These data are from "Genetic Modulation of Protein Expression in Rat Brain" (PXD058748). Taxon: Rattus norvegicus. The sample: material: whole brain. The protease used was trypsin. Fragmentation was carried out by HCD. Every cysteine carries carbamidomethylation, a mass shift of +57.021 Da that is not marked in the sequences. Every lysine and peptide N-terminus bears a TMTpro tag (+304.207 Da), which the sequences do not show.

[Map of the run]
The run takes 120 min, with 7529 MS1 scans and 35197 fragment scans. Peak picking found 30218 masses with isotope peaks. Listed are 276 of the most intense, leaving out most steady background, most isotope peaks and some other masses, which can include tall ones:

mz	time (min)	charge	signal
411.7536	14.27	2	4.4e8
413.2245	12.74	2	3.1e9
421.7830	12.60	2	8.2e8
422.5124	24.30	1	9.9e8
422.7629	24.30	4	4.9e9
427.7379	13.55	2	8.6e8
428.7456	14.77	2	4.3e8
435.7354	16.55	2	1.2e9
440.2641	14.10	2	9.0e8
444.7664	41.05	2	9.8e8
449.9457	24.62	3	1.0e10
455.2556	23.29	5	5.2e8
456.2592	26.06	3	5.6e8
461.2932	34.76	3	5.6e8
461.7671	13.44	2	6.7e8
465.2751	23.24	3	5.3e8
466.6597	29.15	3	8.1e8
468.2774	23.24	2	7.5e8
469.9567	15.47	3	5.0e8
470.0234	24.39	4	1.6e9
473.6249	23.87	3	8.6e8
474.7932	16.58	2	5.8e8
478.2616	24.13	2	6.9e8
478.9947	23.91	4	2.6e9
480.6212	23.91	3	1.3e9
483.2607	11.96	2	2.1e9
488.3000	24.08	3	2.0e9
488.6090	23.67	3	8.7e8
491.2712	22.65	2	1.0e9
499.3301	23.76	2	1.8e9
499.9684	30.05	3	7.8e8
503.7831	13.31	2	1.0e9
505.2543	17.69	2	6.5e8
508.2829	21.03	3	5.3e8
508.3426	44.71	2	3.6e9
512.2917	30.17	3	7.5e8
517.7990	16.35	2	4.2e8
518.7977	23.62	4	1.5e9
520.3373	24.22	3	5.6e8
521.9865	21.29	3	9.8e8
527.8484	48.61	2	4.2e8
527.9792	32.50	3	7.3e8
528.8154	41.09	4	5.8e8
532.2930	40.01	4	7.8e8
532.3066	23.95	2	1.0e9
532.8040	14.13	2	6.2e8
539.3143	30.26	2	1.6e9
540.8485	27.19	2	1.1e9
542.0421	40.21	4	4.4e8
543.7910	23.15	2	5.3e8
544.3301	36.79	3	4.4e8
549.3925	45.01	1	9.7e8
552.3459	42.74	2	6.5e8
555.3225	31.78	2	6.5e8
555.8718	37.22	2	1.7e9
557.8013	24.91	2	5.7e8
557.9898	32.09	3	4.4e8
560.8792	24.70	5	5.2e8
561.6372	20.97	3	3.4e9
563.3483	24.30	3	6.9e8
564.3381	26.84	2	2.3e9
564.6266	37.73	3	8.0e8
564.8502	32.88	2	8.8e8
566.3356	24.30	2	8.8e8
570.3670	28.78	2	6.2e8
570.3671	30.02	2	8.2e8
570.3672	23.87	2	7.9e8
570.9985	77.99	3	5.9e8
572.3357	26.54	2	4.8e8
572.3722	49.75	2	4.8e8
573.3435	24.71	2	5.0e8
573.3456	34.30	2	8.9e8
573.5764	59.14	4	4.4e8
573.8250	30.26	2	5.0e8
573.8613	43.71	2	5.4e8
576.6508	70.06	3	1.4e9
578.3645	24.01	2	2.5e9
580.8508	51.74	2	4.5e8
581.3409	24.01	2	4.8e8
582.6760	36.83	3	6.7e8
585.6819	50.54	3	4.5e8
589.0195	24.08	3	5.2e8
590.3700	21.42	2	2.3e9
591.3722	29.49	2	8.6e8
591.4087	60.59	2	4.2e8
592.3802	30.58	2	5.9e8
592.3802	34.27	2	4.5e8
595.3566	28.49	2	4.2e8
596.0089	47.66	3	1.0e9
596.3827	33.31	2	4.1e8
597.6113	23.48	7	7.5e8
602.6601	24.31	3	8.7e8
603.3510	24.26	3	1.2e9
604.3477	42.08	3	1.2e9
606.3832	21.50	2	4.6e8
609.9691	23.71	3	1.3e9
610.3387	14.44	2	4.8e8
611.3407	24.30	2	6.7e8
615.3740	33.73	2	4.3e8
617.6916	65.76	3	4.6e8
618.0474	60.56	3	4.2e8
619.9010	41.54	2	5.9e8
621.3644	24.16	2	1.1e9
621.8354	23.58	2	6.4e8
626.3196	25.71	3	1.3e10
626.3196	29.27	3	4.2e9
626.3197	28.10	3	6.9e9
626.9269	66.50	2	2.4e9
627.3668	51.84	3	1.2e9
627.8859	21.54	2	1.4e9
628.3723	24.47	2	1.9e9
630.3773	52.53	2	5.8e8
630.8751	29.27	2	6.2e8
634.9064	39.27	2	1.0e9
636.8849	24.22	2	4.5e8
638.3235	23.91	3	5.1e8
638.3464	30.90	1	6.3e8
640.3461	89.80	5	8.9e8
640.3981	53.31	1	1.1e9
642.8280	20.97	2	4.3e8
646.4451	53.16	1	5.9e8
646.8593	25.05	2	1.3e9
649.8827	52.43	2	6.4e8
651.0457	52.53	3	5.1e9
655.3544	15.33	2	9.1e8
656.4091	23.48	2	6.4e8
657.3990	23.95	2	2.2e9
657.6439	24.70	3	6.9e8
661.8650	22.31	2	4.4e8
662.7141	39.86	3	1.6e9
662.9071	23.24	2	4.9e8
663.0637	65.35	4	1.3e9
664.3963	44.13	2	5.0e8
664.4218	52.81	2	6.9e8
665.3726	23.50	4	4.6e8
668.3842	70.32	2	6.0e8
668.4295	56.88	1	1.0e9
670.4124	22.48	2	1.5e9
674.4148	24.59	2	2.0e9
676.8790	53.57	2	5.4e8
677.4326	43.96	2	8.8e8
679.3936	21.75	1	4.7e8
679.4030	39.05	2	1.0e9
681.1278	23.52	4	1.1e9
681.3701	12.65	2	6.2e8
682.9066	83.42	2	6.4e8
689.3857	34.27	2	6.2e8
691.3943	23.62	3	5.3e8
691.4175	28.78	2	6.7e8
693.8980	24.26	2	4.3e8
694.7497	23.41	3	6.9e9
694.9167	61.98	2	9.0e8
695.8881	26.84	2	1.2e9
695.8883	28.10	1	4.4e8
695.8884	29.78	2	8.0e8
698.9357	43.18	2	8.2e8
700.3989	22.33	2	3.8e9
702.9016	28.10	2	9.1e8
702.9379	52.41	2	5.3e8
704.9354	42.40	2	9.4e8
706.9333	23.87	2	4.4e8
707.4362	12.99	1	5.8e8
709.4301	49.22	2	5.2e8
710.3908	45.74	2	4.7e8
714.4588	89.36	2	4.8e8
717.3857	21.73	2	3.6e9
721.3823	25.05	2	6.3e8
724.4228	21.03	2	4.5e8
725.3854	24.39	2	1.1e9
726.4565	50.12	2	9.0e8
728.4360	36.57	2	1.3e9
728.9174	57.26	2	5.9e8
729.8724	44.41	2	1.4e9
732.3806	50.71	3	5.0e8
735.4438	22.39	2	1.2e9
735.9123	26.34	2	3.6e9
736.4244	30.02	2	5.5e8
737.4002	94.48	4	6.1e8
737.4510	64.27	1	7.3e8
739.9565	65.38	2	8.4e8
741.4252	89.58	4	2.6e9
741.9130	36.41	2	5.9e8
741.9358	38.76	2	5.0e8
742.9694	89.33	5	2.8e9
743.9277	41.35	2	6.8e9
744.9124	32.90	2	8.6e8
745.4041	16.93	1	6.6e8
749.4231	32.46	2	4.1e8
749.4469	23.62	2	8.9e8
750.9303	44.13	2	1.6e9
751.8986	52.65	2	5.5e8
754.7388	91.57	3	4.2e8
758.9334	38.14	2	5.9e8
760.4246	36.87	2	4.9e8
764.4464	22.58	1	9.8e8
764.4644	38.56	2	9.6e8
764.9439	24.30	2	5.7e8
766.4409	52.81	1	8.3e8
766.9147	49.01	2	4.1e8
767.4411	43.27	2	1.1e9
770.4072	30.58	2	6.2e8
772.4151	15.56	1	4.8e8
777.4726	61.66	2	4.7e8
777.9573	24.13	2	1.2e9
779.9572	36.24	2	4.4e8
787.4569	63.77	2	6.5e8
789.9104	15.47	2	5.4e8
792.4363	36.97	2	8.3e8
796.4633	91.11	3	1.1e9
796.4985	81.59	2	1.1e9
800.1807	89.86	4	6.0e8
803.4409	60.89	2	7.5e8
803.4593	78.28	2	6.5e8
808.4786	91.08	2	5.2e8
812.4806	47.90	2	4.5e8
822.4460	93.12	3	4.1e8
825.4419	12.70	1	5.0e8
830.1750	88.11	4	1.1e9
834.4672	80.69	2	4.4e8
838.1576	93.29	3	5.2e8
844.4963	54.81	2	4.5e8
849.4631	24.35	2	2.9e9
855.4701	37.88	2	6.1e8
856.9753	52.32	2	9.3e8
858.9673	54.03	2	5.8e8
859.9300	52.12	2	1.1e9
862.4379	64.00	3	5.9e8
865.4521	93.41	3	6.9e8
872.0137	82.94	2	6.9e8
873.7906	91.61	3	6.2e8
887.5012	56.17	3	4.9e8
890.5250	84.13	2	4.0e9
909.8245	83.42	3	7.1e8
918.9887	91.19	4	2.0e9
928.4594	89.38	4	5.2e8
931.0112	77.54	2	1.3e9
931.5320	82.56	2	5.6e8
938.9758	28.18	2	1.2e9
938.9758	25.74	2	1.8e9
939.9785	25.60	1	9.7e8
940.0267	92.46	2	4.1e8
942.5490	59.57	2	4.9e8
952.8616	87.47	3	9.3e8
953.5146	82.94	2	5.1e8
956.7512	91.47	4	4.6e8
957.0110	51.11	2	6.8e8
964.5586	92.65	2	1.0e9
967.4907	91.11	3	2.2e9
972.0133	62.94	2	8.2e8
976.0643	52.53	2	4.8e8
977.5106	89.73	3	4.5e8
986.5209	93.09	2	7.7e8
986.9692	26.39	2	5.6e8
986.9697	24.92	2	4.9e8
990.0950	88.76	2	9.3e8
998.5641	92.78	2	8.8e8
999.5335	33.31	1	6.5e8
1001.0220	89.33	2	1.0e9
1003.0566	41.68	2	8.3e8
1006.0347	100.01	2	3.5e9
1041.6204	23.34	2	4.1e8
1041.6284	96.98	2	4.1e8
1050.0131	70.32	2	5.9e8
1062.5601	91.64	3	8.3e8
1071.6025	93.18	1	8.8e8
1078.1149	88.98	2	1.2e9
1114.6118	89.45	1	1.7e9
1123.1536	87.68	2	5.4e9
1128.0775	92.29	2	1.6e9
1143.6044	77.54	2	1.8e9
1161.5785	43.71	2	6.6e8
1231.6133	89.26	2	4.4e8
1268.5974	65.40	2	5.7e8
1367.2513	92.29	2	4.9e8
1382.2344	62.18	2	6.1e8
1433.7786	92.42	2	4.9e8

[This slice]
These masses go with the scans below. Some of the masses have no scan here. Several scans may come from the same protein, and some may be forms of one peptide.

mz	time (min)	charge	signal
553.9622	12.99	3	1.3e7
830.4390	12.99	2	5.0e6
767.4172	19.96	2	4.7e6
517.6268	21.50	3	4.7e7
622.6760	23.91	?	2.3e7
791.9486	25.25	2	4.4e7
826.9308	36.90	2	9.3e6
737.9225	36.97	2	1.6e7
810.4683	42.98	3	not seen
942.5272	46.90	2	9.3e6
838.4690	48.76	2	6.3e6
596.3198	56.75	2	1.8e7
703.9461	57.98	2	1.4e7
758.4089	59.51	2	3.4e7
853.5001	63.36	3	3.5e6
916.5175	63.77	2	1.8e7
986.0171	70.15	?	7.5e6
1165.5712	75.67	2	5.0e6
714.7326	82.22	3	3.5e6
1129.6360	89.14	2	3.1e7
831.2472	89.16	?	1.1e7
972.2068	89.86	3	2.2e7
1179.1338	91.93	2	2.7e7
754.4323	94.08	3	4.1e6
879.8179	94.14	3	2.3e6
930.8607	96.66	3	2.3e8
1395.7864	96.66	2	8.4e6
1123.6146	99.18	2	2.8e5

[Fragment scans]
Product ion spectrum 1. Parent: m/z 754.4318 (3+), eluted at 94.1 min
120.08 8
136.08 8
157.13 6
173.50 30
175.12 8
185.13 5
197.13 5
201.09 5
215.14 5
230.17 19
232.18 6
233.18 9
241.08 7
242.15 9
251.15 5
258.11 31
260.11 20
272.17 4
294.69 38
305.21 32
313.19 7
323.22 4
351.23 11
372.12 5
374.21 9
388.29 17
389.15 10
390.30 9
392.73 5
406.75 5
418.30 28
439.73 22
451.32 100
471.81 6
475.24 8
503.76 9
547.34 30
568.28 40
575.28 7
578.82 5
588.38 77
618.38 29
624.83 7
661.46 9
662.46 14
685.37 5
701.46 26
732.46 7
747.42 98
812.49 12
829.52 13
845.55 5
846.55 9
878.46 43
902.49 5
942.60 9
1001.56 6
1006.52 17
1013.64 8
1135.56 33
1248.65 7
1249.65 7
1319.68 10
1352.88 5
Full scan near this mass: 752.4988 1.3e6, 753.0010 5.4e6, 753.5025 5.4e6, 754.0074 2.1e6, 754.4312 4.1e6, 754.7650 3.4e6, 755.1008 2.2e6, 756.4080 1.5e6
Best hit: LEAEMQELAIQLHK 0.99
Peak annotations: {"internal LA-28": 157.13, "internal LA": 185.13, "internal EA": 201.09, "internal IQ": 242.15, "internal LH": 251.15, "internal QE": 258.11, "internal MQ": 260.11, "y2^2": 294.69, "tag ion": 305.21, "internal AIQ": 313.19, "y3^2": 351.23, "internal EMQ": 389.15, "a1": 390.30, "y4-17^2": 406.75, "b1": 418.30, "y1": 451.32, "y5^2": 471.81, "b2": 547.34, "y2": 588.38, "b3": 618.38, "y3": 701.46, "b4": 747.42, "y4-17": 812.49, "y4": 829.52, "b5": 878.46, "y5": 942.60, "b6": 1006.52, "y6": 1013.64, "b7": 1135.56, "b8": 1248.65, "b8 13C": 1249.65, "b9": 1319.68}

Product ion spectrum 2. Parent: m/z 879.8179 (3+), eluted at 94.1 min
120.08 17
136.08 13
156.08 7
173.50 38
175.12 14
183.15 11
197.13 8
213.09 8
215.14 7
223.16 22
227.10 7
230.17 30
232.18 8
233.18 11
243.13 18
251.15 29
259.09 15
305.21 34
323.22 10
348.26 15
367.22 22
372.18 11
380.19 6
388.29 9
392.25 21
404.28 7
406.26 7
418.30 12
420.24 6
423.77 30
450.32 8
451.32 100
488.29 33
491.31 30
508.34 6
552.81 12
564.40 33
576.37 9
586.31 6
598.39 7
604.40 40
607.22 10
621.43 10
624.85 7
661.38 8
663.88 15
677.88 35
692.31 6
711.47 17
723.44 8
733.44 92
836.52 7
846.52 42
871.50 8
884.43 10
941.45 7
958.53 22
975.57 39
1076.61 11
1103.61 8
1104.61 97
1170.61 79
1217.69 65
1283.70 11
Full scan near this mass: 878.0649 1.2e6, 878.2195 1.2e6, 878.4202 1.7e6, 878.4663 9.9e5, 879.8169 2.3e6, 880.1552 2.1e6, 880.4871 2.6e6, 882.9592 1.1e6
Best hit: SVIELEELHLPDSCFLK 0.99
Peak annotations: {"imm F": 120.08, "internal PD": 213.09, "internal IE-28": 215.14, "internal LH-28": 223.16, "internal IE": 243.13, "internal LH": 251.15, "internal EE": 259.09, "tag ion": 305.21, "internal ELE": 372.18, "internal ELH": 380.19, "b1": 392.25, "y1": 451.32, "b2": 491.31, "y2": 564.40, "b3": 604.40, "internal PDSCF": 607.22, "b9^2": 677.88, "y3": 711.47, "b4": 733.44, "b5": 846.52, "y4": 871.50, "y5": 958.53, "b6": 975.57, "a7": 1076.61, "b7": 1104.61, "y7": 1170.61, "b8": 1217.69, "y8": 1283.70}

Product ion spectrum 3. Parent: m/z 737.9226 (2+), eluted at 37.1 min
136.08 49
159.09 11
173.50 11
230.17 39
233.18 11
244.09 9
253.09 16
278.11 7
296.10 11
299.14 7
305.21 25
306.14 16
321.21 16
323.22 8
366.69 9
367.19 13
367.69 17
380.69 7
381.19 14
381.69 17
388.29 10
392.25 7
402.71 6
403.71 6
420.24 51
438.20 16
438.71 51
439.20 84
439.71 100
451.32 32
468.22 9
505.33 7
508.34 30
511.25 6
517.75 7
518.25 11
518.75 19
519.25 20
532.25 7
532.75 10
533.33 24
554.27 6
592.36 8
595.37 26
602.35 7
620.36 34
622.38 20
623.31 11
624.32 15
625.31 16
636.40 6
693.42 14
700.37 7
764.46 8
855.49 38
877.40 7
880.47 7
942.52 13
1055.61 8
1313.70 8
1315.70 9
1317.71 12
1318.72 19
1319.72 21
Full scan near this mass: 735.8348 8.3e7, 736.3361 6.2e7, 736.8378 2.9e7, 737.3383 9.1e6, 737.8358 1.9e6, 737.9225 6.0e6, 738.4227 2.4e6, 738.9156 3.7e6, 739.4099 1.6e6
Best hit: DLSPYSGK 0.99
Peak annotations: {"imm Y": 136.08, "tag ion": 305.21, "a1": 392.25, "b1": 420.24, "y1": 451.32, "a2": 505.33, "y2": 508.34, "b2": 533.33, "a3": 592.36, "y3": 595.37, "b3-18": 602.35, "b3": 620.36, "y5": 855.49, "b5": 880.47, "y6": 942.52, "y7": 1055.61}

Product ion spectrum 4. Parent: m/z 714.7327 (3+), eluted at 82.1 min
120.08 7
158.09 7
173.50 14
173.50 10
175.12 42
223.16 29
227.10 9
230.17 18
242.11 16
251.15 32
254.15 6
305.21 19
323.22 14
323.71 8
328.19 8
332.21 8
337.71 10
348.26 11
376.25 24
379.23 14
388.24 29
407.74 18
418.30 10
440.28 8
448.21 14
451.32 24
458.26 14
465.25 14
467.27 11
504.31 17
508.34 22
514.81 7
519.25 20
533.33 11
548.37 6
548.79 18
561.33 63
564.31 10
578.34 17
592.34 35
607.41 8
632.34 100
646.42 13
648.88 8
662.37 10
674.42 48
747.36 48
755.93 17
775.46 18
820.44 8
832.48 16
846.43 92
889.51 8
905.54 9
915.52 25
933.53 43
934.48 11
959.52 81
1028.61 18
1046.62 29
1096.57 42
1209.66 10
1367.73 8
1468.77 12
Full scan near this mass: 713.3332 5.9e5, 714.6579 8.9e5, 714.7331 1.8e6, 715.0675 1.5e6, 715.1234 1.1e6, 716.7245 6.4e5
Best hit: AQGITGTLHLVDLAGSER 0.99
Peak annotations: {"y1-17": 158.09, "y1": 175.12, "internal LH-28": 223.16, "internal LH": 251.15, "tag ion": 305.21, "internal LVD": 328.19, "a1": 348.26, "b1": 376.25, "y4": 448.21, "internal HLVD": 465.25, "b2": 504.31, "y5": 519.25, "y10^2": 548.79, "b3": 561.33, "b9^2": 592.34, "y6": 632.34, "a4": 646.42, "b10^2": 648.88, "b4": 674.42, "y7": 747.36, "b12^2": 755.93, "b5": 775.46, "b6": 832.48, "y8": 846.43, "a7": 905.54, "b7-18": 915.52, "b7": 933.53, "y9": 959.52, "b8-18": 1028.61, "b8": 1046.62, "y10": 1096.57, "y11": 1209.66, "y13": 1367.73, "y14": 1468.77}

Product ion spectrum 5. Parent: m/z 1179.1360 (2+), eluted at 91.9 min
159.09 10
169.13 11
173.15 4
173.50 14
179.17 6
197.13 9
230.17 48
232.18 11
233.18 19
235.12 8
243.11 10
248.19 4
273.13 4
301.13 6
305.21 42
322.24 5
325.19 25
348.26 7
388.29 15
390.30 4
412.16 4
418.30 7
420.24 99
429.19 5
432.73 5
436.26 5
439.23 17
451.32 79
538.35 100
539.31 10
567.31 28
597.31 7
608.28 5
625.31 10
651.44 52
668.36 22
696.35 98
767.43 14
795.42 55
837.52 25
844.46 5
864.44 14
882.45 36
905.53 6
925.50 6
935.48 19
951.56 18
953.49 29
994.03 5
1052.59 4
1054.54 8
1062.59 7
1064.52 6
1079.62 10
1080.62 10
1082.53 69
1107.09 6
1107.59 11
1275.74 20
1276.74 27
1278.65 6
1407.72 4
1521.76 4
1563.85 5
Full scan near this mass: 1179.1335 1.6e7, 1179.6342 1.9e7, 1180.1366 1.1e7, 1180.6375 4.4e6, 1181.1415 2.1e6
Best hit: DFEVSAEPVQNWLSK 0.99
Peak annotations: {"imm W": 159.09, "internal PV-28": 169.13, "internal PV": 197.13, "internal QN": 243.11, "internal NW-28": 273.13, "internal NW": 301.13, "tag ion": 305.21, "internal PVQ": 325.19, "b1": 420.24, "internal QNW": 429.19, "internal PVQN": 439.23, "y1": 451.32, "y2": 538.35, "a2": 539.31, "b2": 567.31, "internal PVQNW": 625.31, "y3": 651.44, "a3": 668.36, "b3": 696.35, "a4": 767.43, "b4": 795.42, "y4": 837.52, "b5-18": 864.44, "b5": 882.45, "a6": 925.50, "b6-18": 935.48, "y5": 951.56, "b6": 953.49, "a7": 1054.54, "y6-17": 1062.59, "b7-18": 1064.52, "y6": 1079.62, "y6 13C": 1080.62, "b7": 1082.53, "y8": 1275.74, "y8 13C": 1276.74, "b9": 1278.65}

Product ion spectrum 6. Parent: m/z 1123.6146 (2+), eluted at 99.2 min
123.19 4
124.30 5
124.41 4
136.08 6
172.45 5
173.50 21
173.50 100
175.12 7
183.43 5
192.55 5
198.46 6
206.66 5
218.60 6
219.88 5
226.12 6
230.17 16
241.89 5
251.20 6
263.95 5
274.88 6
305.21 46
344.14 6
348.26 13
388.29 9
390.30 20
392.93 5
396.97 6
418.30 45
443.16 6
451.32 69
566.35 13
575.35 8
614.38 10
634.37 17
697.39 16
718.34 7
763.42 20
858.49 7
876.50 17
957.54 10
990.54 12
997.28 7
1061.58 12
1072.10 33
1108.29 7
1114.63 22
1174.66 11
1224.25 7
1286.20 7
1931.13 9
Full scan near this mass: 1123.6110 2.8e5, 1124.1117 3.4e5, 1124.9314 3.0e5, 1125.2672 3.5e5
Best hit: ITDEINAIDFLMDK 0.99
Peak annotations: {"tag ion": 305.21, "a1": 390.30, "b1": 418.30, "y1": 451.32, "y2": 566.35, "b3": 634.37, "y3": 697.39, "b4": 763.42, "b5-18": 858.49, "b5": 876.50, "y5": 957.54, "b6": 990.54, "b7": 1061.58, "b8": 1174.66}

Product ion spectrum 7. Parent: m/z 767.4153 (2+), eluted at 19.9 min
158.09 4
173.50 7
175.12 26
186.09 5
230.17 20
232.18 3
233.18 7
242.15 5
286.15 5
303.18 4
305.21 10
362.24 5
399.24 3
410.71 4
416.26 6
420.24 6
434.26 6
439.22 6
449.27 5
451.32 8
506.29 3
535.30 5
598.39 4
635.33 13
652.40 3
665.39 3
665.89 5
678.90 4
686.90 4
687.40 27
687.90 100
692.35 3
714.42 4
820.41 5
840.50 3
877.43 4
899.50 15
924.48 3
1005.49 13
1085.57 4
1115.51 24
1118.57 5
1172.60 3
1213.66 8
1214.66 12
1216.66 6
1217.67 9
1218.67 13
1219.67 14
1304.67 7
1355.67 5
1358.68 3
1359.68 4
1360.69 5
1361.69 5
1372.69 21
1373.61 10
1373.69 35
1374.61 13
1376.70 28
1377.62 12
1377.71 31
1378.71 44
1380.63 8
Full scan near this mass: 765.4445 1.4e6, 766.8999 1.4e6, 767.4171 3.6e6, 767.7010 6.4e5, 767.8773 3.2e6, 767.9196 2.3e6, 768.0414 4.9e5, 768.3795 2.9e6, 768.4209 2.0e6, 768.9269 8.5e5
Best hit: GSGEGQGQILQR 0.99
Peak annotations: {"y1-17": 158.09, "y1": 175.12, "y2-17": 286.15, "y2": 303.18, "tag ion": 305.21, "b1": 362.24, "y3-17": 399.24, "y3": 416.26, "b2": 449.27, "b3": 506.29, "b4": 635.33, "b5": 692.35, "y6": 714.42, "b6": 820.41, "b7": 877.43, "y8": 899.50, "b8": 1005.49, "y10": 1085.57, "b9": 1118.57, "y11": 1172.60, "b10-18": 1213.66}

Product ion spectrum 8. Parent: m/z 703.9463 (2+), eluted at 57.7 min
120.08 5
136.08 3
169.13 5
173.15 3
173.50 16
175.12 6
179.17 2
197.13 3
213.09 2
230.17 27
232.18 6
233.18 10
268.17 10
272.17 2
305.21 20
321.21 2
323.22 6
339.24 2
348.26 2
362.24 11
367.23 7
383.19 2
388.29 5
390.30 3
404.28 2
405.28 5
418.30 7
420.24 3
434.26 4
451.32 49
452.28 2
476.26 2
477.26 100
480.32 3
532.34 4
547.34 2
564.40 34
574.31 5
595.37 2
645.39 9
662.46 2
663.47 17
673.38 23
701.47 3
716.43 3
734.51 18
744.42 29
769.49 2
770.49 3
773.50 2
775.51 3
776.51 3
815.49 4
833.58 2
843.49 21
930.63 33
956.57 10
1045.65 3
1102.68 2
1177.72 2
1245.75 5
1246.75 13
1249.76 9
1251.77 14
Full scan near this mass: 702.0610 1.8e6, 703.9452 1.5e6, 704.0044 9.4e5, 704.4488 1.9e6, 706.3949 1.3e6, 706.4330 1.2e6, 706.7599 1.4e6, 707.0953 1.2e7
Best hit: GDPVAVLK 0.99
Peak annotations: {"internal PV-28": 169.13, "internal PV": 197.13, "internal DP": 213.09, "internal PVA": 268.17, "tag ion": 305.21, "b1": 362.24, "internal PVAV": 367.23, "internal DPVA": 383.19, "y1": 451.32, "b2": 477.26, "internal PVAVL": 480.32, "y2": 564.40, "b3": 574.31, "a4": 645.39, "y3": 663.47, "b4": 673.38, "a5": 716.43, "y4": 734.51, "b5": 744.42, "a6": 815.49, "y5": 833.58, "b6": 843.49, "y6": 930.63, "b7": 956.57, "y7": 1045.65}

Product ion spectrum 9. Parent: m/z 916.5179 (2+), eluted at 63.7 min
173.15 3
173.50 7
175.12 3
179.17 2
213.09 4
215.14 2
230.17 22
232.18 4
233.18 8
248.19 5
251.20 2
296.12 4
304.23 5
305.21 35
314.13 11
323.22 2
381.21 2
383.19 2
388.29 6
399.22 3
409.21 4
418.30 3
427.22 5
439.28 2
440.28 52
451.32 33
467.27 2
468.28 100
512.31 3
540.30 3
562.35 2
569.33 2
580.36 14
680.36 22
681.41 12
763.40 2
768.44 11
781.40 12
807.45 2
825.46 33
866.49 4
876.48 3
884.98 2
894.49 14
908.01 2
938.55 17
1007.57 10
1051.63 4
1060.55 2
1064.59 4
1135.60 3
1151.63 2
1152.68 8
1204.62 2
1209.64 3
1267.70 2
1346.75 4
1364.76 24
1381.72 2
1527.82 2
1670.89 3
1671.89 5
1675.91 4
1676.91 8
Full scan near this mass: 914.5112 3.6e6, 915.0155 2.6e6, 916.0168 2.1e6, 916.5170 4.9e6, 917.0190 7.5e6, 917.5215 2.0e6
Best hit: YPDTLLGSTEK 0.99
Peak annotations: {"internal PD": 213.09, "internal TL": 215.14, "internal PDT-18": 296.12, "tag ion": 305.21, "internal PDT": 314.13, "internal PDTL": 427.22, "a1": 440.28, "y1": 451.32, "b1": 468.28, "internal PDTLL": 540.30, "y2-18": 562.35, "y2": 580.36, "b3": 680.36, "y3": 681.41, "b4-18": 763.40, "y4": 768.44, "b4": 781.40, "y5-18": 807.45, "y5": 825.46, "a5": 866.49, "b5-18": 876.48, "b5": 894.49, "parent-17^2": 908.01, "y6": 938.55, "b6": 1007.57, "y7": 1051.63, "b7": 1064.59, "b8": 1151.63, "y8": 1152.68, "y9": 1267.70, "y10-18": 1346.75, "y10": 1364.76, "b10": 1381.72}

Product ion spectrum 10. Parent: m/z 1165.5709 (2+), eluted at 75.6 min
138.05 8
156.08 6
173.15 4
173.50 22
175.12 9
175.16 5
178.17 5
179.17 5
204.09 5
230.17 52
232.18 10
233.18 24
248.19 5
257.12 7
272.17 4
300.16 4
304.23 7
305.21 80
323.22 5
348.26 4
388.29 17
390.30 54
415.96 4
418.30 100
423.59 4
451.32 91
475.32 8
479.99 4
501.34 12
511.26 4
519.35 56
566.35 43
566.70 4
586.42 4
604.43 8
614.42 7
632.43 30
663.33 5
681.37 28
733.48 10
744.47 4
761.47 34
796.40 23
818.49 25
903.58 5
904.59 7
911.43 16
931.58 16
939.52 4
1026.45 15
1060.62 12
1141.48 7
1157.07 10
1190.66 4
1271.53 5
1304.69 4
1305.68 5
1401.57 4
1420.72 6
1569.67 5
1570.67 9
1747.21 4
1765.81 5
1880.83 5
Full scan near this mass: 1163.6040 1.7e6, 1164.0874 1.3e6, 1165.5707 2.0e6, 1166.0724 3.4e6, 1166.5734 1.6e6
Best hit: LTLEGLEEDDDDDDK 0.99
Peak annotations: {"internal LEG": 300.16, "tag ion": 305.21, "a1": 390.30, "b1": 418.30, "y1": 451.32, "b2-18": 501.34, "b2": 519.35, "y2": 566.35, "a3": 604.43, "b3-18": 614.42, "b3": 632.43, "y3": 681.37, "a4": 733.48, "b4": 761.47, "y4": 796.40, "b5": 818.49, "a6": 903.58, "y5": 911.43, "b6": 931.58, "y6": 1026.45, "b7": 1060.62, "y7": 1141.48, "parent-17^2": 1157.07, "b9": 1304.69, "y11": 1569.67}

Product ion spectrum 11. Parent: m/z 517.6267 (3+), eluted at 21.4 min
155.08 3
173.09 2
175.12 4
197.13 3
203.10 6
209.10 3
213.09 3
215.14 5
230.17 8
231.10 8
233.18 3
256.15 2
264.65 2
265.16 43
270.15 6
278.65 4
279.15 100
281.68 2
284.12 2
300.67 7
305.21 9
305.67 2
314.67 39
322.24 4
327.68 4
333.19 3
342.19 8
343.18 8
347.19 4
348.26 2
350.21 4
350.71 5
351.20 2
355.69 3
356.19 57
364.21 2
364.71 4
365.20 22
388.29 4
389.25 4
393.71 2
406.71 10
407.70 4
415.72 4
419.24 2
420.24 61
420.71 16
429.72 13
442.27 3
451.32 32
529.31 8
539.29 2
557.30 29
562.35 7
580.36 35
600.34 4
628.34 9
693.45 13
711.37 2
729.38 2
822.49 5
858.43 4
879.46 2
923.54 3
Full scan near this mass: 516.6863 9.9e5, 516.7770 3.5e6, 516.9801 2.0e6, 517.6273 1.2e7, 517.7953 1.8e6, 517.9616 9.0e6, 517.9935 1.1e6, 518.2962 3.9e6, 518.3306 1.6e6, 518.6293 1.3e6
Best hit: DHATEIEK 0.99
Peak annotations: {"internal AT-18": 155.08, "internal AT": 173.09, "internal TE-28": 203.10, "internal HA": 209.10, "internal TE-18": 213.09, "internal TE": 231.10, "b2-18^2": 270.15, "b2^2": 279.15, "y2-18^2": 281.68, "tag ion": 305.21, "b3-18^2": 305.67, "b3^2": 314.67, "b4-18^2": 356.19, "b4^2": 365.20, "b1": 420.24, "b5-18^2": 420.71, "b5^2": 429.72, "y1": 451.32, "a2": 529.31, "b2-18": 539.29, "b2": 557.30, "y2-18": 562.35, "y2": 580.36, "a3": 600.34, "b3": 628.34, "y3": 693.45, "b4-18": 711.37, "b4": 729.38, "y4": 822.49, "b5": 858.43, "y5": 923.54}

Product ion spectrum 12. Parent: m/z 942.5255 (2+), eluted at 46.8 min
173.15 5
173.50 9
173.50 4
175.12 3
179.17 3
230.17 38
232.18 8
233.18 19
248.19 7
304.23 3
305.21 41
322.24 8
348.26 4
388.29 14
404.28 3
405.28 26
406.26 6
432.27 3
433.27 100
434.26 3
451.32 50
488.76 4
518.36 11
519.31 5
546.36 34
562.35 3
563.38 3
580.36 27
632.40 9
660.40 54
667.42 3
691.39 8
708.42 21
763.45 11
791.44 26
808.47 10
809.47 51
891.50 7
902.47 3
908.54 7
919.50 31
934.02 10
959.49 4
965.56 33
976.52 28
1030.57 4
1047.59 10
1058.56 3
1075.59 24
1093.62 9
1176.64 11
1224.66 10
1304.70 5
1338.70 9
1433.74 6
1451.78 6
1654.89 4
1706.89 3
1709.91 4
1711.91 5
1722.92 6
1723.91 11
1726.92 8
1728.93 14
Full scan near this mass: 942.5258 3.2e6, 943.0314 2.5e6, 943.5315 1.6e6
Best hit: QLNMQGVTQEK 0.99
Peak annotations: {"tag ion": 305.21, "a1": 405.28, "b1": 433.27, "y1": 451.32, "a2": 518.36, "b2": 546.36, "y2-18": 562.35, "y2": 580.36, "a3": 632.40, "b3": 660.40, "y3-17": 691.39, "y3": 708.42, "a4": 763.45, "b4": 791.44, "y4": 809.47, "y5-17": 891.50, "b5-17": 902.47, "y5": 908.54, "b5": 919.50, "parent-17^2": 934.02, "b6-17": 959.49, "y6": 965.56, "b6": 976.52, "a7": 1047.59, "b7-17": 1058.56, "b7": 1075.59, "y7": 1093.62, "b8": 1176.64, "y8": 1224.66, "b9": 1304.70, "y9": 1338.70, "b10": 1433.74, "y10": 1451.78}

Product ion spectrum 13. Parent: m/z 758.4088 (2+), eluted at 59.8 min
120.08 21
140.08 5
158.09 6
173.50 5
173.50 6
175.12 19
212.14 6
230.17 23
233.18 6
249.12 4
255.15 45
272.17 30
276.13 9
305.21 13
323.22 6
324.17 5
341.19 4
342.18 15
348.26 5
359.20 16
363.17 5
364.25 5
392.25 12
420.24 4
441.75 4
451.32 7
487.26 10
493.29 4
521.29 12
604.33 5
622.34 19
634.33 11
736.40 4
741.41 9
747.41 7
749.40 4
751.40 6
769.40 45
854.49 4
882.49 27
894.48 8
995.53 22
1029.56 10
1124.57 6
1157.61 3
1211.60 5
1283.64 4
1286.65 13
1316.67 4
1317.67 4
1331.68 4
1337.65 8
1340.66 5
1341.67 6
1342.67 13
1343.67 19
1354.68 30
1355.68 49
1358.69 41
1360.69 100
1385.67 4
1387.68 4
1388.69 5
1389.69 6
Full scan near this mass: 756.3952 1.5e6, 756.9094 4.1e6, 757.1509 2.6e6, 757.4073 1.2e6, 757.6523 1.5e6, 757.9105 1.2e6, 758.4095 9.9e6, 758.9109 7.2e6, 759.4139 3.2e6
Best hit: SETFIFQSPR 0.99
Peak annotations: {"imm F": 120.08, "y1-17": 158.09, "y1": 175.12, "internal TF": 249.12, "y2-17": 255.15, "y2": 272.17, "internal FQ": 276.13, "tag ion": 305.21, "y3-18": 341.19, "y3-17": 342.18, "y3": 359.20, "internal FQS": 363.17, "a1": 364.25, "b1": 392.25, "y4": 487.26, "a2": 493.29, "b2": 521.29, "b3-18": 604.33, "b3": 622.34, "y5": 634.33, "a4": 741.41, "y6": 747.41, "parent-18^2": 749.40, "b4-18": 751.40, "b4": 769.40, "a5": 854.49, "b5": 882.49, "y7": 894.48, "y8": 995.53, "b6": 1029.56, "y9": 1124.57, "b7": 1157.61}

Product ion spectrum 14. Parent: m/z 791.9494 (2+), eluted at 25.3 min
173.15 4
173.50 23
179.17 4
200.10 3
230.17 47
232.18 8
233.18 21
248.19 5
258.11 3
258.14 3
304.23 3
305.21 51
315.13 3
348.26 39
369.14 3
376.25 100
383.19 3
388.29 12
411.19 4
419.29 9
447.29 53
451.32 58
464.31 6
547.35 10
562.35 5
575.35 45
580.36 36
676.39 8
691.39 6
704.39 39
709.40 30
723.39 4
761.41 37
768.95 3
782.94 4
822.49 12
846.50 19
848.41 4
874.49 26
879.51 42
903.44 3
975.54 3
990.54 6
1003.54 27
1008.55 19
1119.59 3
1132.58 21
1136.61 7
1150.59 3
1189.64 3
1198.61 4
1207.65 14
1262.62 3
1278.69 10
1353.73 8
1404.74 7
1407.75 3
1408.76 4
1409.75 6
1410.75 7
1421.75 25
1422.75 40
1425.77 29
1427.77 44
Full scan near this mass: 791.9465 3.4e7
Best hit: AAQEGLEEK 0.99
Peak annotations: {"internal AQ": 200.10, "internal QE": 258.11, "tag ion": 305.21, "internal QEG": 315.13, "a1": 348.26, "b1": 376.25, "a2": 419.29, "b2": 447.29, "y1": 451.32, "a3": 547.35, "y2-18": 562.35, "b3": 575.35, "y2": 580.36, "a4": 676.39, "y3-18": 691.39, "b4": 704.39, "y3": 709.40, "b5": 761.41, "parent-18^2": 782.94, "y4": 822.49, "a6": 846.50, "b6": 874.49, "y5": 879.51, "a7": 975.54, "y6-18": 990.54, "b7": 1003.54, "y6": 1008.55, "y7-17": 1119.59, "b8": 1132.58, "y7": 1136.61, "y8-18": 1189.64, "y8": 1207.65}

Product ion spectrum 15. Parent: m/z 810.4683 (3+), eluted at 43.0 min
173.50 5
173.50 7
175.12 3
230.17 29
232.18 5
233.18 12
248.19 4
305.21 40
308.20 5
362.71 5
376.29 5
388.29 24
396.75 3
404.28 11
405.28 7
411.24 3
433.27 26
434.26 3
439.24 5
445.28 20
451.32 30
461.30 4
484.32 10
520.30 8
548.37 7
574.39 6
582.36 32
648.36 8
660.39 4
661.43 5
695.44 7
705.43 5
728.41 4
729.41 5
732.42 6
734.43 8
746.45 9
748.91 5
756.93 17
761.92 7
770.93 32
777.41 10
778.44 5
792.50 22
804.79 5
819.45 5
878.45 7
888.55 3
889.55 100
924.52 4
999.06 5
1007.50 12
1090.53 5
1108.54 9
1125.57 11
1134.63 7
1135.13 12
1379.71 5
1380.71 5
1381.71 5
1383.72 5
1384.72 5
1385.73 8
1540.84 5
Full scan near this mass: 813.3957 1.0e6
Best hit: QSQETETKPPIMK 0.99
Peak annotations: {"tag ion": 305.21, "internal PPI": 308.20, "y4^2": 396.75, "a1": 405.28, "b1": 433.27, "internal PPIM": 439.24, "y5^2": 445.28, "y1": 451.32, "b2": 520.30, "y2": 582.36, "b3": 648.36, "y6^2": 661.43, "y3": 695.44, "b8-18^2": 761.92, "b8^2": 770.93, "b4": 777.41, "y4": 792.50, "parent-17^3": 804.79, "b9^2": 819.45, "b5": 878.45, "y5": 889.55, "b11^2": 924.52, "y12^2": 999.06, "b6": 1007.50, "b7-18": 1090.53, "b7": 1108.54, "b8": 1540.84}

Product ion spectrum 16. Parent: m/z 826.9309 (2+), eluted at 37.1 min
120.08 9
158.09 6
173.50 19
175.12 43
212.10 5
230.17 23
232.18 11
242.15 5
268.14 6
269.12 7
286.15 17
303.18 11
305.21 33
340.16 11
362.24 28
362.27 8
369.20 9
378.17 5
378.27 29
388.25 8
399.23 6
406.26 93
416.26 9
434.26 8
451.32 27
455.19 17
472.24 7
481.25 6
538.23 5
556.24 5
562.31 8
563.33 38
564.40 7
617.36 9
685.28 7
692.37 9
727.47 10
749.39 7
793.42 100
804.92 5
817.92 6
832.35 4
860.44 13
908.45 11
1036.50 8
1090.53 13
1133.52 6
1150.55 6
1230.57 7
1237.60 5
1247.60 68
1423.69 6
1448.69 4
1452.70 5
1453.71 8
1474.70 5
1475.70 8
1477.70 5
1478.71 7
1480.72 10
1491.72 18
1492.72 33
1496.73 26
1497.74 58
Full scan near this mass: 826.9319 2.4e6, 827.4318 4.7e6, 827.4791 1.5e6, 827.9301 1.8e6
Best hit: TPNQDTEFLQR 0.99
Peak annotations: {"imm F": 120.08, "y1-17": 158.09, "y1": 175.12, "internal PN": 212.10, "internal LQ": 242.15, "y2-17": 286.15, "y2": 303.18, "tag ion": 305.21, "internal PNQ": 340.16, "internal TEF": 378.17, "a1": 378.27, "y3-17": 399.23, "b1": 406.26, "y3": 416.26, "internal PNQD": 455.19, "internal PNQDT": 556.24, "y4": 563.33, "b3": 617.36, "internal PNQDTE": 685.28, "y5": 692.37, "y6": 793.42, "parent-18^2": 817.92, "b5": 860.44, "y7": 908.45, "y8": 1036.50, "b7": 1090.53, "y9-17": 1133.52, "y9": 1150.55, "y10-17": 1230.57, "b8": 1237.60, "y10": 1247.60}

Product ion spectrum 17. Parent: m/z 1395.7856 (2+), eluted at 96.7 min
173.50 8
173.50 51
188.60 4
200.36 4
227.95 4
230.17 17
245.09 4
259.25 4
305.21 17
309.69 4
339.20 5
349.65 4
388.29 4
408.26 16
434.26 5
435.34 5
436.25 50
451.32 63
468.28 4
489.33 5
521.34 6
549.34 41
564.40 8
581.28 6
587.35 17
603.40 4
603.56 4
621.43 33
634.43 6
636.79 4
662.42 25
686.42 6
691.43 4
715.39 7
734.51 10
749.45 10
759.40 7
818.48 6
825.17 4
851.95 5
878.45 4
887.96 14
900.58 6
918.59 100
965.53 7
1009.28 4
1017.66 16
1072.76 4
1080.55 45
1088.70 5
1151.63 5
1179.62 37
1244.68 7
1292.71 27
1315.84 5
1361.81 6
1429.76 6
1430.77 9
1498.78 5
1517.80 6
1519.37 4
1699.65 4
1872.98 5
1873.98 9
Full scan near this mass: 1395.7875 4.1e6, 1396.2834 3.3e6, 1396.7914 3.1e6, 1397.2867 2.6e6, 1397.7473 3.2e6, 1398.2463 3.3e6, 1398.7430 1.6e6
Best hit: MLISSEDVLHSWAVPSLGLK 0.99
Peak annotations: {"tag ion": 305.21, "a1": 408.26, "b1": 436.25, "y1": 451.32, "internal PSLGL": 468.28, "a2": 521.34, "b2": 549.34, "y2": 564.40, "y3": 621.43, "a3": 634.43, "b3": 662.42, "b10^2": 715.39, "y4": 734.51, "b4": 749.45, "b5-18": 818.48, "b12^2": 851.95, "b13-18^2": 878.45, "y6-18": 900.58, "y6": 918.59, "b6": 965.53, "y7": 1017.66, "b7": 1080.55, "y8": 1088.70, "a8": 1151.63, "b8": 1179.62, "b9": 1292.71, "y10": 1361.81, "b10": 1429.76, "b10 13C": 1430.77, "b11-18": 1498.78, "b14": 1872.98, "b14 13C": 1873.98}

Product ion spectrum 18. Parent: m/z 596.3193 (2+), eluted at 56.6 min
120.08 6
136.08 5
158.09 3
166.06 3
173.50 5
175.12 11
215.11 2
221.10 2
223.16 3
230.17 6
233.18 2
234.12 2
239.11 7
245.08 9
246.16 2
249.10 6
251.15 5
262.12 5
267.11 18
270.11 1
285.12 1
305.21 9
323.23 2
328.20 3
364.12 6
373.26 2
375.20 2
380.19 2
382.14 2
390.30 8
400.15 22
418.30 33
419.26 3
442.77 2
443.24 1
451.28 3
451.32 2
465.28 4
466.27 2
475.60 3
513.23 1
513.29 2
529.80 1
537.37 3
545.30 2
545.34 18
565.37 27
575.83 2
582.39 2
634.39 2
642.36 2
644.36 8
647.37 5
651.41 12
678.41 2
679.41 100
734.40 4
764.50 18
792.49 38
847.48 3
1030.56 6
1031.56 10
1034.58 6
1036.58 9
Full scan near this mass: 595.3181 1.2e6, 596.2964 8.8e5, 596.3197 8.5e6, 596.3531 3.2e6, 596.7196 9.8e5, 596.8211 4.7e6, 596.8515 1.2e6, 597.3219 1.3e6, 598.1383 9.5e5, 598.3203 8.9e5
Best hit: LFNIHED 0.99
Peak annotations: {"imm F": 120.08, "internal IH-28": 223.16, "internal FN-28": 234.12, "internal HE-28": 239.11, "y2-18": 245.08, "internal HE-18": 249.10, "internal IH": 251.15, "internal FN": 262.12, "internal HE": 267.11, "tag ion": 305.21, "internal FNI": 375.20, "internal IHE": 380.19, "y3-18": 382.14, "a1": 390.30, "y3": 400.15, "b1": 418.30, "b5^2": 465.28, "y4": 513.23, "b6^2": 529.80, "a2": 537.37, "b2": 565.37, "a3": 651.41, "b3": 679.41, "a4": 764.50, "b4": 792.49}

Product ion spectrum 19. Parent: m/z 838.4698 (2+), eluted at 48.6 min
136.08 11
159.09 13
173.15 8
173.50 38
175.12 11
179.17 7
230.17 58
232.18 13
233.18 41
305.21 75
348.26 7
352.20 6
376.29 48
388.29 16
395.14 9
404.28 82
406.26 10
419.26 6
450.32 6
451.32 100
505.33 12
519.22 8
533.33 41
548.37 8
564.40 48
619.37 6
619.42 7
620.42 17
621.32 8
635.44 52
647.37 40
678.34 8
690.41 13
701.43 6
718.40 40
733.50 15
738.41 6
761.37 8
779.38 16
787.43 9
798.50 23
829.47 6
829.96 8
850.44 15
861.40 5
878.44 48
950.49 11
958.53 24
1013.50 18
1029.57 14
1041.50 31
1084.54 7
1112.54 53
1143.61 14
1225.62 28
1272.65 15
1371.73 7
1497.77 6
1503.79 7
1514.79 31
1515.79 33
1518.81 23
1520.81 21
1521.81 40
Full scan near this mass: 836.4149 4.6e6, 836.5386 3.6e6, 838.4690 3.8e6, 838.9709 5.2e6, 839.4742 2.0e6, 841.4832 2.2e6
Best hit: VENACYALK 0.99
Peak annotations: {"imm Y": 136.08, "tag ion": 305.21, "a1": 376.29, "internal ACY": 395.14, "b1": 404.28, "y1": 451.32, "a2": 505.33, "b2": 533.33, "y2": 564.40, "a3": 619.37, "y3": 635.44, "b3": 647.37, "a4": 690.41, "b4": 718.40, "y4": 798.50, "parent-18^2": 829.47, "parent-17^2": 829.96, "a5": 850.44, "b5-17": 861.40, "b5": 878.44, "y5": 958.53, "a6": 1013.50, "y6": 1029.57, "b6": 1041.50, "a7": 1084.54, "b7": 1112.54, "y7": 1143.61, "b8": 1225.62, "y8": 1272.65}

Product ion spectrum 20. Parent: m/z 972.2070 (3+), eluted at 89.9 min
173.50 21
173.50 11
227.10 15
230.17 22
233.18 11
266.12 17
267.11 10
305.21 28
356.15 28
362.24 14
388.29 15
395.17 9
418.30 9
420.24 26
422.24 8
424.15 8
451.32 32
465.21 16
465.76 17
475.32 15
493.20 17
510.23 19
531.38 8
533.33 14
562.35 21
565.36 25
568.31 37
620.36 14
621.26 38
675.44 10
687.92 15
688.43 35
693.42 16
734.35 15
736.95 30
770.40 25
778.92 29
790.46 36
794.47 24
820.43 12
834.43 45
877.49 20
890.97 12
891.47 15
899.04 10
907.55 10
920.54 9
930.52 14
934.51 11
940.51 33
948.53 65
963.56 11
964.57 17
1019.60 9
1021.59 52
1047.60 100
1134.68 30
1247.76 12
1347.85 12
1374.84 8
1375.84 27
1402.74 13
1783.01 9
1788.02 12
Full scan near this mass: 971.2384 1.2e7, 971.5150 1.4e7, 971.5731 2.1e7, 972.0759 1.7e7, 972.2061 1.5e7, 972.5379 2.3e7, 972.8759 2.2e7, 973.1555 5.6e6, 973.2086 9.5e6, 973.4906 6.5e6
Best hit: GLSLDSAVPEEHQILGGLTQNK 0.99
Peak annotations: {"internal PE": 227.10, "internal HQ": 266.12, "internal EH": 267.11, "tag ion": 305.21, "internal PEE": 356.15, "b1": 362.24, "internal EHQ": 395.17, "y1": 451.32, "b2": 475.32, "internal PEEH": 493.20, "b3": 562.35, "y2": 565.36, "internal PEEHQ": 621.26, "b4": 675.44, "y3": 693.42, "internal PEEHQI": 734.35, "b12^2": 770.40, "b5": 790.46, "y4": 794.47, "b13^2": 834.43, "b6": 877.49, "b14^2": 890.97, "b14^2 13C": 891.47, "y5": 907.55, "a7": 920.54, "b7-18": 930.52, "y14^2": 934.51, "b7": 948.53, "y6": 964.57, "a8": 1019.60, "y7": 1021.59, "b8": 1047.60, "y8": 1134.68, "y9": 1247.76, "b11": 1402.74}

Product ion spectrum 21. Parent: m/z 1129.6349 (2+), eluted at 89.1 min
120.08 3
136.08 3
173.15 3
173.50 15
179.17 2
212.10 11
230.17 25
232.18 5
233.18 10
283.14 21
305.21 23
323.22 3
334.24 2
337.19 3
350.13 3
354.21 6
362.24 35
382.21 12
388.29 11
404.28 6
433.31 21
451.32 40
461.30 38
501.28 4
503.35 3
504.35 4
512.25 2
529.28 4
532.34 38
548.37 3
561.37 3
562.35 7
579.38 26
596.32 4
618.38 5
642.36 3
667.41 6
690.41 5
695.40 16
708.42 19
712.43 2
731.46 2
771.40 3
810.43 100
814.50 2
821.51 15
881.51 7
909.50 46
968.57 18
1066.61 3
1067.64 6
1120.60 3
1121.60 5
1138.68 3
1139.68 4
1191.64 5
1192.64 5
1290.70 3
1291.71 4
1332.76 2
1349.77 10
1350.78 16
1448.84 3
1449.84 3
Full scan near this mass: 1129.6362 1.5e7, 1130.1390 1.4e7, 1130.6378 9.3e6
Best hit: GVAYDVPNAVFLEQK 0.99
Peak annotations: {"imm F": 120.08, "imm Y": 136.08, "internal PN": 212.10, "internal PNA": 283.14, "tag ion": 305.21, "a1": 334.24, "internal AYD": 350.13, "b1": 362.24, "internal VPNA": 382.21, "a2": 433.31, "y1": 451.32, "b2": 461.30, "a3": 504.35, "internal PNAVF": 529.28, "b3": 532.34, "y2-18": 561.37, "y2-17": 562.35, "y2": 579.38, "internal PNAVFL": 642.36, "a4": 667.41, "y3-18": 690.41, "b4": 695.40, "y3": 708.42, "b5": 810.43, "y4": 821.51, "a6": 881.51, "b6": 909.50, "y5": 968.57, "y6": 1067.64, "b8": 1120.60, "y7": 1138.68, "y7 13C": 1139.68, "b9": 1191.64, "b9 13C": 1192.64, "b10": 1290.70, "b10 13C": 1291.71, "y9-17": 1332.76, "y9": 1349.77, "y10": 1448.84, "y10 13C": 1449.84}

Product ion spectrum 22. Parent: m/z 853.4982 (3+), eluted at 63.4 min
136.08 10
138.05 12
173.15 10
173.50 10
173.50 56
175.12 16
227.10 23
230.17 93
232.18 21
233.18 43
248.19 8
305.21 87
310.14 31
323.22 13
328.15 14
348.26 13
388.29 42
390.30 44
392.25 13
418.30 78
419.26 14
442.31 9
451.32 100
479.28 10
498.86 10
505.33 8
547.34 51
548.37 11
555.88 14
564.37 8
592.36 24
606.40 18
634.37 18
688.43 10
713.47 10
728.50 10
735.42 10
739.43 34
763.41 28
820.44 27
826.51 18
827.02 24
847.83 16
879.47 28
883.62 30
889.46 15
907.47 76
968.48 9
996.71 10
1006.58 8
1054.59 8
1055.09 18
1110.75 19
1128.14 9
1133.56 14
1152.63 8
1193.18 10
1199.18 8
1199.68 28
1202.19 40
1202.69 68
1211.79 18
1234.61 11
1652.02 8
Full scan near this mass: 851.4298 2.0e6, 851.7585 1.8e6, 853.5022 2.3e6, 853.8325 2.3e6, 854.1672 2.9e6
Best hit: LESEGSPETLTNLKK 0.99
Peak annotations: {"internal PE": 227.10, "tag ion": 305.21, "internal PET-18": 310.14, "internal PET": 328.15, "a1": 390.30, "b1": 418.30, "y2^2": 442.31, "y1": 451.32, "y3^2": 498.86, "b2": 547.34, "y4^2": 555.88, "y5^2": 606.40, "b3": 634.37, "y7^2": 713.47, "a4": 735.42, "b4": 763.41, "b5": 820.44, "y9^2": 826.51, "y9^2 13C": 827.02, "parent-17^3": 847.83, "a6": 879.47, "y2": 883.62, "b6-18": 889.46, "b6": 907.47, "y3": 996.71, "y13^2": 1006.58, "b14^2": 1054.59, "b14^2 13C": 1055.09, "y4": 1110.75, "b8": 1133.56, "y5": 1211.79, "b9": 1234.61, "y9": 1652.02}

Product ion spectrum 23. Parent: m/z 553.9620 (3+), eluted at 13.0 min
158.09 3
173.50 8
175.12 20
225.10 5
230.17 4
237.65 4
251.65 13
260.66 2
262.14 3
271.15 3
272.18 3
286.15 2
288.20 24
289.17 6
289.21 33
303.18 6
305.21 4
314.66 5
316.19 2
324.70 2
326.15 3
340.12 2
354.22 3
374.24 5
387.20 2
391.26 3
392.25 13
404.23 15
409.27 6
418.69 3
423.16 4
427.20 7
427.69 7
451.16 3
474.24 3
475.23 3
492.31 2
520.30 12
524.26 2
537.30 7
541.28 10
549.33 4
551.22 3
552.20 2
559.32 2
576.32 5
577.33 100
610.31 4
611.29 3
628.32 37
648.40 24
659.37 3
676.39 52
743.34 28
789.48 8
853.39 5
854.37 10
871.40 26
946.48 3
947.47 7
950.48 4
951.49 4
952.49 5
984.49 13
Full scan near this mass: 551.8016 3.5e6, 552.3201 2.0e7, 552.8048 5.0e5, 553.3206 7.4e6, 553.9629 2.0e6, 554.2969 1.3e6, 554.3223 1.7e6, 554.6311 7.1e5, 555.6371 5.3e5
Best hit: SQGVIQDSHTQR 0.99
Peak annotations: {"y1-17": 158.09, "y1": 175.12, "internal SH": 225.10, "y4-18^2": 262.14, "y4^2": 271.15, "y2-17": 286.15, "y2": 303.18, "tag ion": 305.21, "y5^2": 314.66, "internal SHT": 326.15, "internal DSH": 340.12, "y3-17": 387.20, "b1": 392.25, "y3": 404.23, "y7-18^2": 427.20, "y7-17^2": 427.69, "a2": 492.31, "b2": 520.30, "y4-17": 524.26, "y4": 541.28, "a3": 549.33, "b3-18": 559.32, "b3": 577.33, "y5-18": 610.31, "y5-17": 611.29, "y5": 628.32, "a4": 648.40, "b4-17": 659.37, "b4": 676.39, "y6": 743.34, "b5": 789.48, "y7-18": 853.39, "y7-17": 854.37, "y7": 871.40, "y8": 984.49}

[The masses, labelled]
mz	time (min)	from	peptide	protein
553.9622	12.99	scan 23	SQGVIQDSHTQR	Syne1
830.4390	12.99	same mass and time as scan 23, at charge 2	SQGVIQDSHTQR	Syne1
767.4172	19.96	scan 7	GSGEGQGQILQR	Sbf1
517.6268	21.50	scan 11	DHATEIEK	Syne1
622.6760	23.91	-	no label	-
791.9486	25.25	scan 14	AAQEGLEEK	Syne1
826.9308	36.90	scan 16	TPNQDTEFLQR	Pnma2
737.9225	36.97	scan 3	DLSPYSGK	Syne1
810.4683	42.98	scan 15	QSQETETKPPIMK	Zfp638
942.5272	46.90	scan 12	QLNMQGVTQEK	Syne1
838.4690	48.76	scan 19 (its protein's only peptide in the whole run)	VENACYALK	Tsnax (rests on one peptide)
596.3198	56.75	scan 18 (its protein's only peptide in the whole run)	LFNIHED	Aifm1 (rests on one peptide)
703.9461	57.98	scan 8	GDPVAVLK	Rrbp1
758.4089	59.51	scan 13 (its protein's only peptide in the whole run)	SETFIFQSPR	Ap3s1 (rests on one peptide)
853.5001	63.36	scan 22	LESEGSPETLTNLKK	Hacd3
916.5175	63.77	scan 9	YPDTLLGSTEK	Kcnd3
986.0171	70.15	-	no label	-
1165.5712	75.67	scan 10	LTLEGLEEDDDDDDK	Gpcpd1
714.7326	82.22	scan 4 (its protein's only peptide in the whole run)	AQGITGTLHLVDLAGSER	Kifc2 (rests on one peptide)
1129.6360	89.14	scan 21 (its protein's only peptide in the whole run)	GVAYDVPNAVFLEQK	Cyp51a1 (rests on one peptide)
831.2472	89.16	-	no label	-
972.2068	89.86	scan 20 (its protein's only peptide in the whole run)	GLSLDSAVPEEHQILGGLTQNK	Tph2 (rests on one peptide)
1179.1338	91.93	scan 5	DFEVSAEPVQNWLSK	Syne1
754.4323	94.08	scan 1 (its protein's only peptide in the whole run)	LEAEMQELAIQLHK	Anks3 (rests on one peptide)
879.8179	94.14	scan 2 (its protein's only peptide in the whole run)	SVIELEELHLPDSCFLK	Cmss1 (rests on one peptide)
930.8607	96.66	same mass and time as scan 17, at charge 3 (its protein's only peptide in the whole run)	MLISSEDVLHSWAVPSLGLK	Mt-co2 (rests on one peptide)
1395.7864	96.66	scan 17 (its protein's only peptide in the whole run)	MLISSEDVLHSWAVPSLGLK	Mt-co2 (rests on one peptide)
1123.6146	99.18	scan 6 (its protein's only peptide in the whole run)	ITDEINAIDFLMDK	UDP-glucose glycoprotein glucosyltransferase 2 (A0A8I6AAP2) (rests on one peptide)

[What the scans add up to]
- Scans 3, 5, 11, 12, 14 and 23: 6 peptides of Spectrin repeat containing nuclear envelope protein 1 (Syne1, A0ABK0LEP2). These scans cover residues 935-943, 1796-1803, 3020-3027, 3165-3179, 5070-5081 and 6190-6200 of its 8820 residues.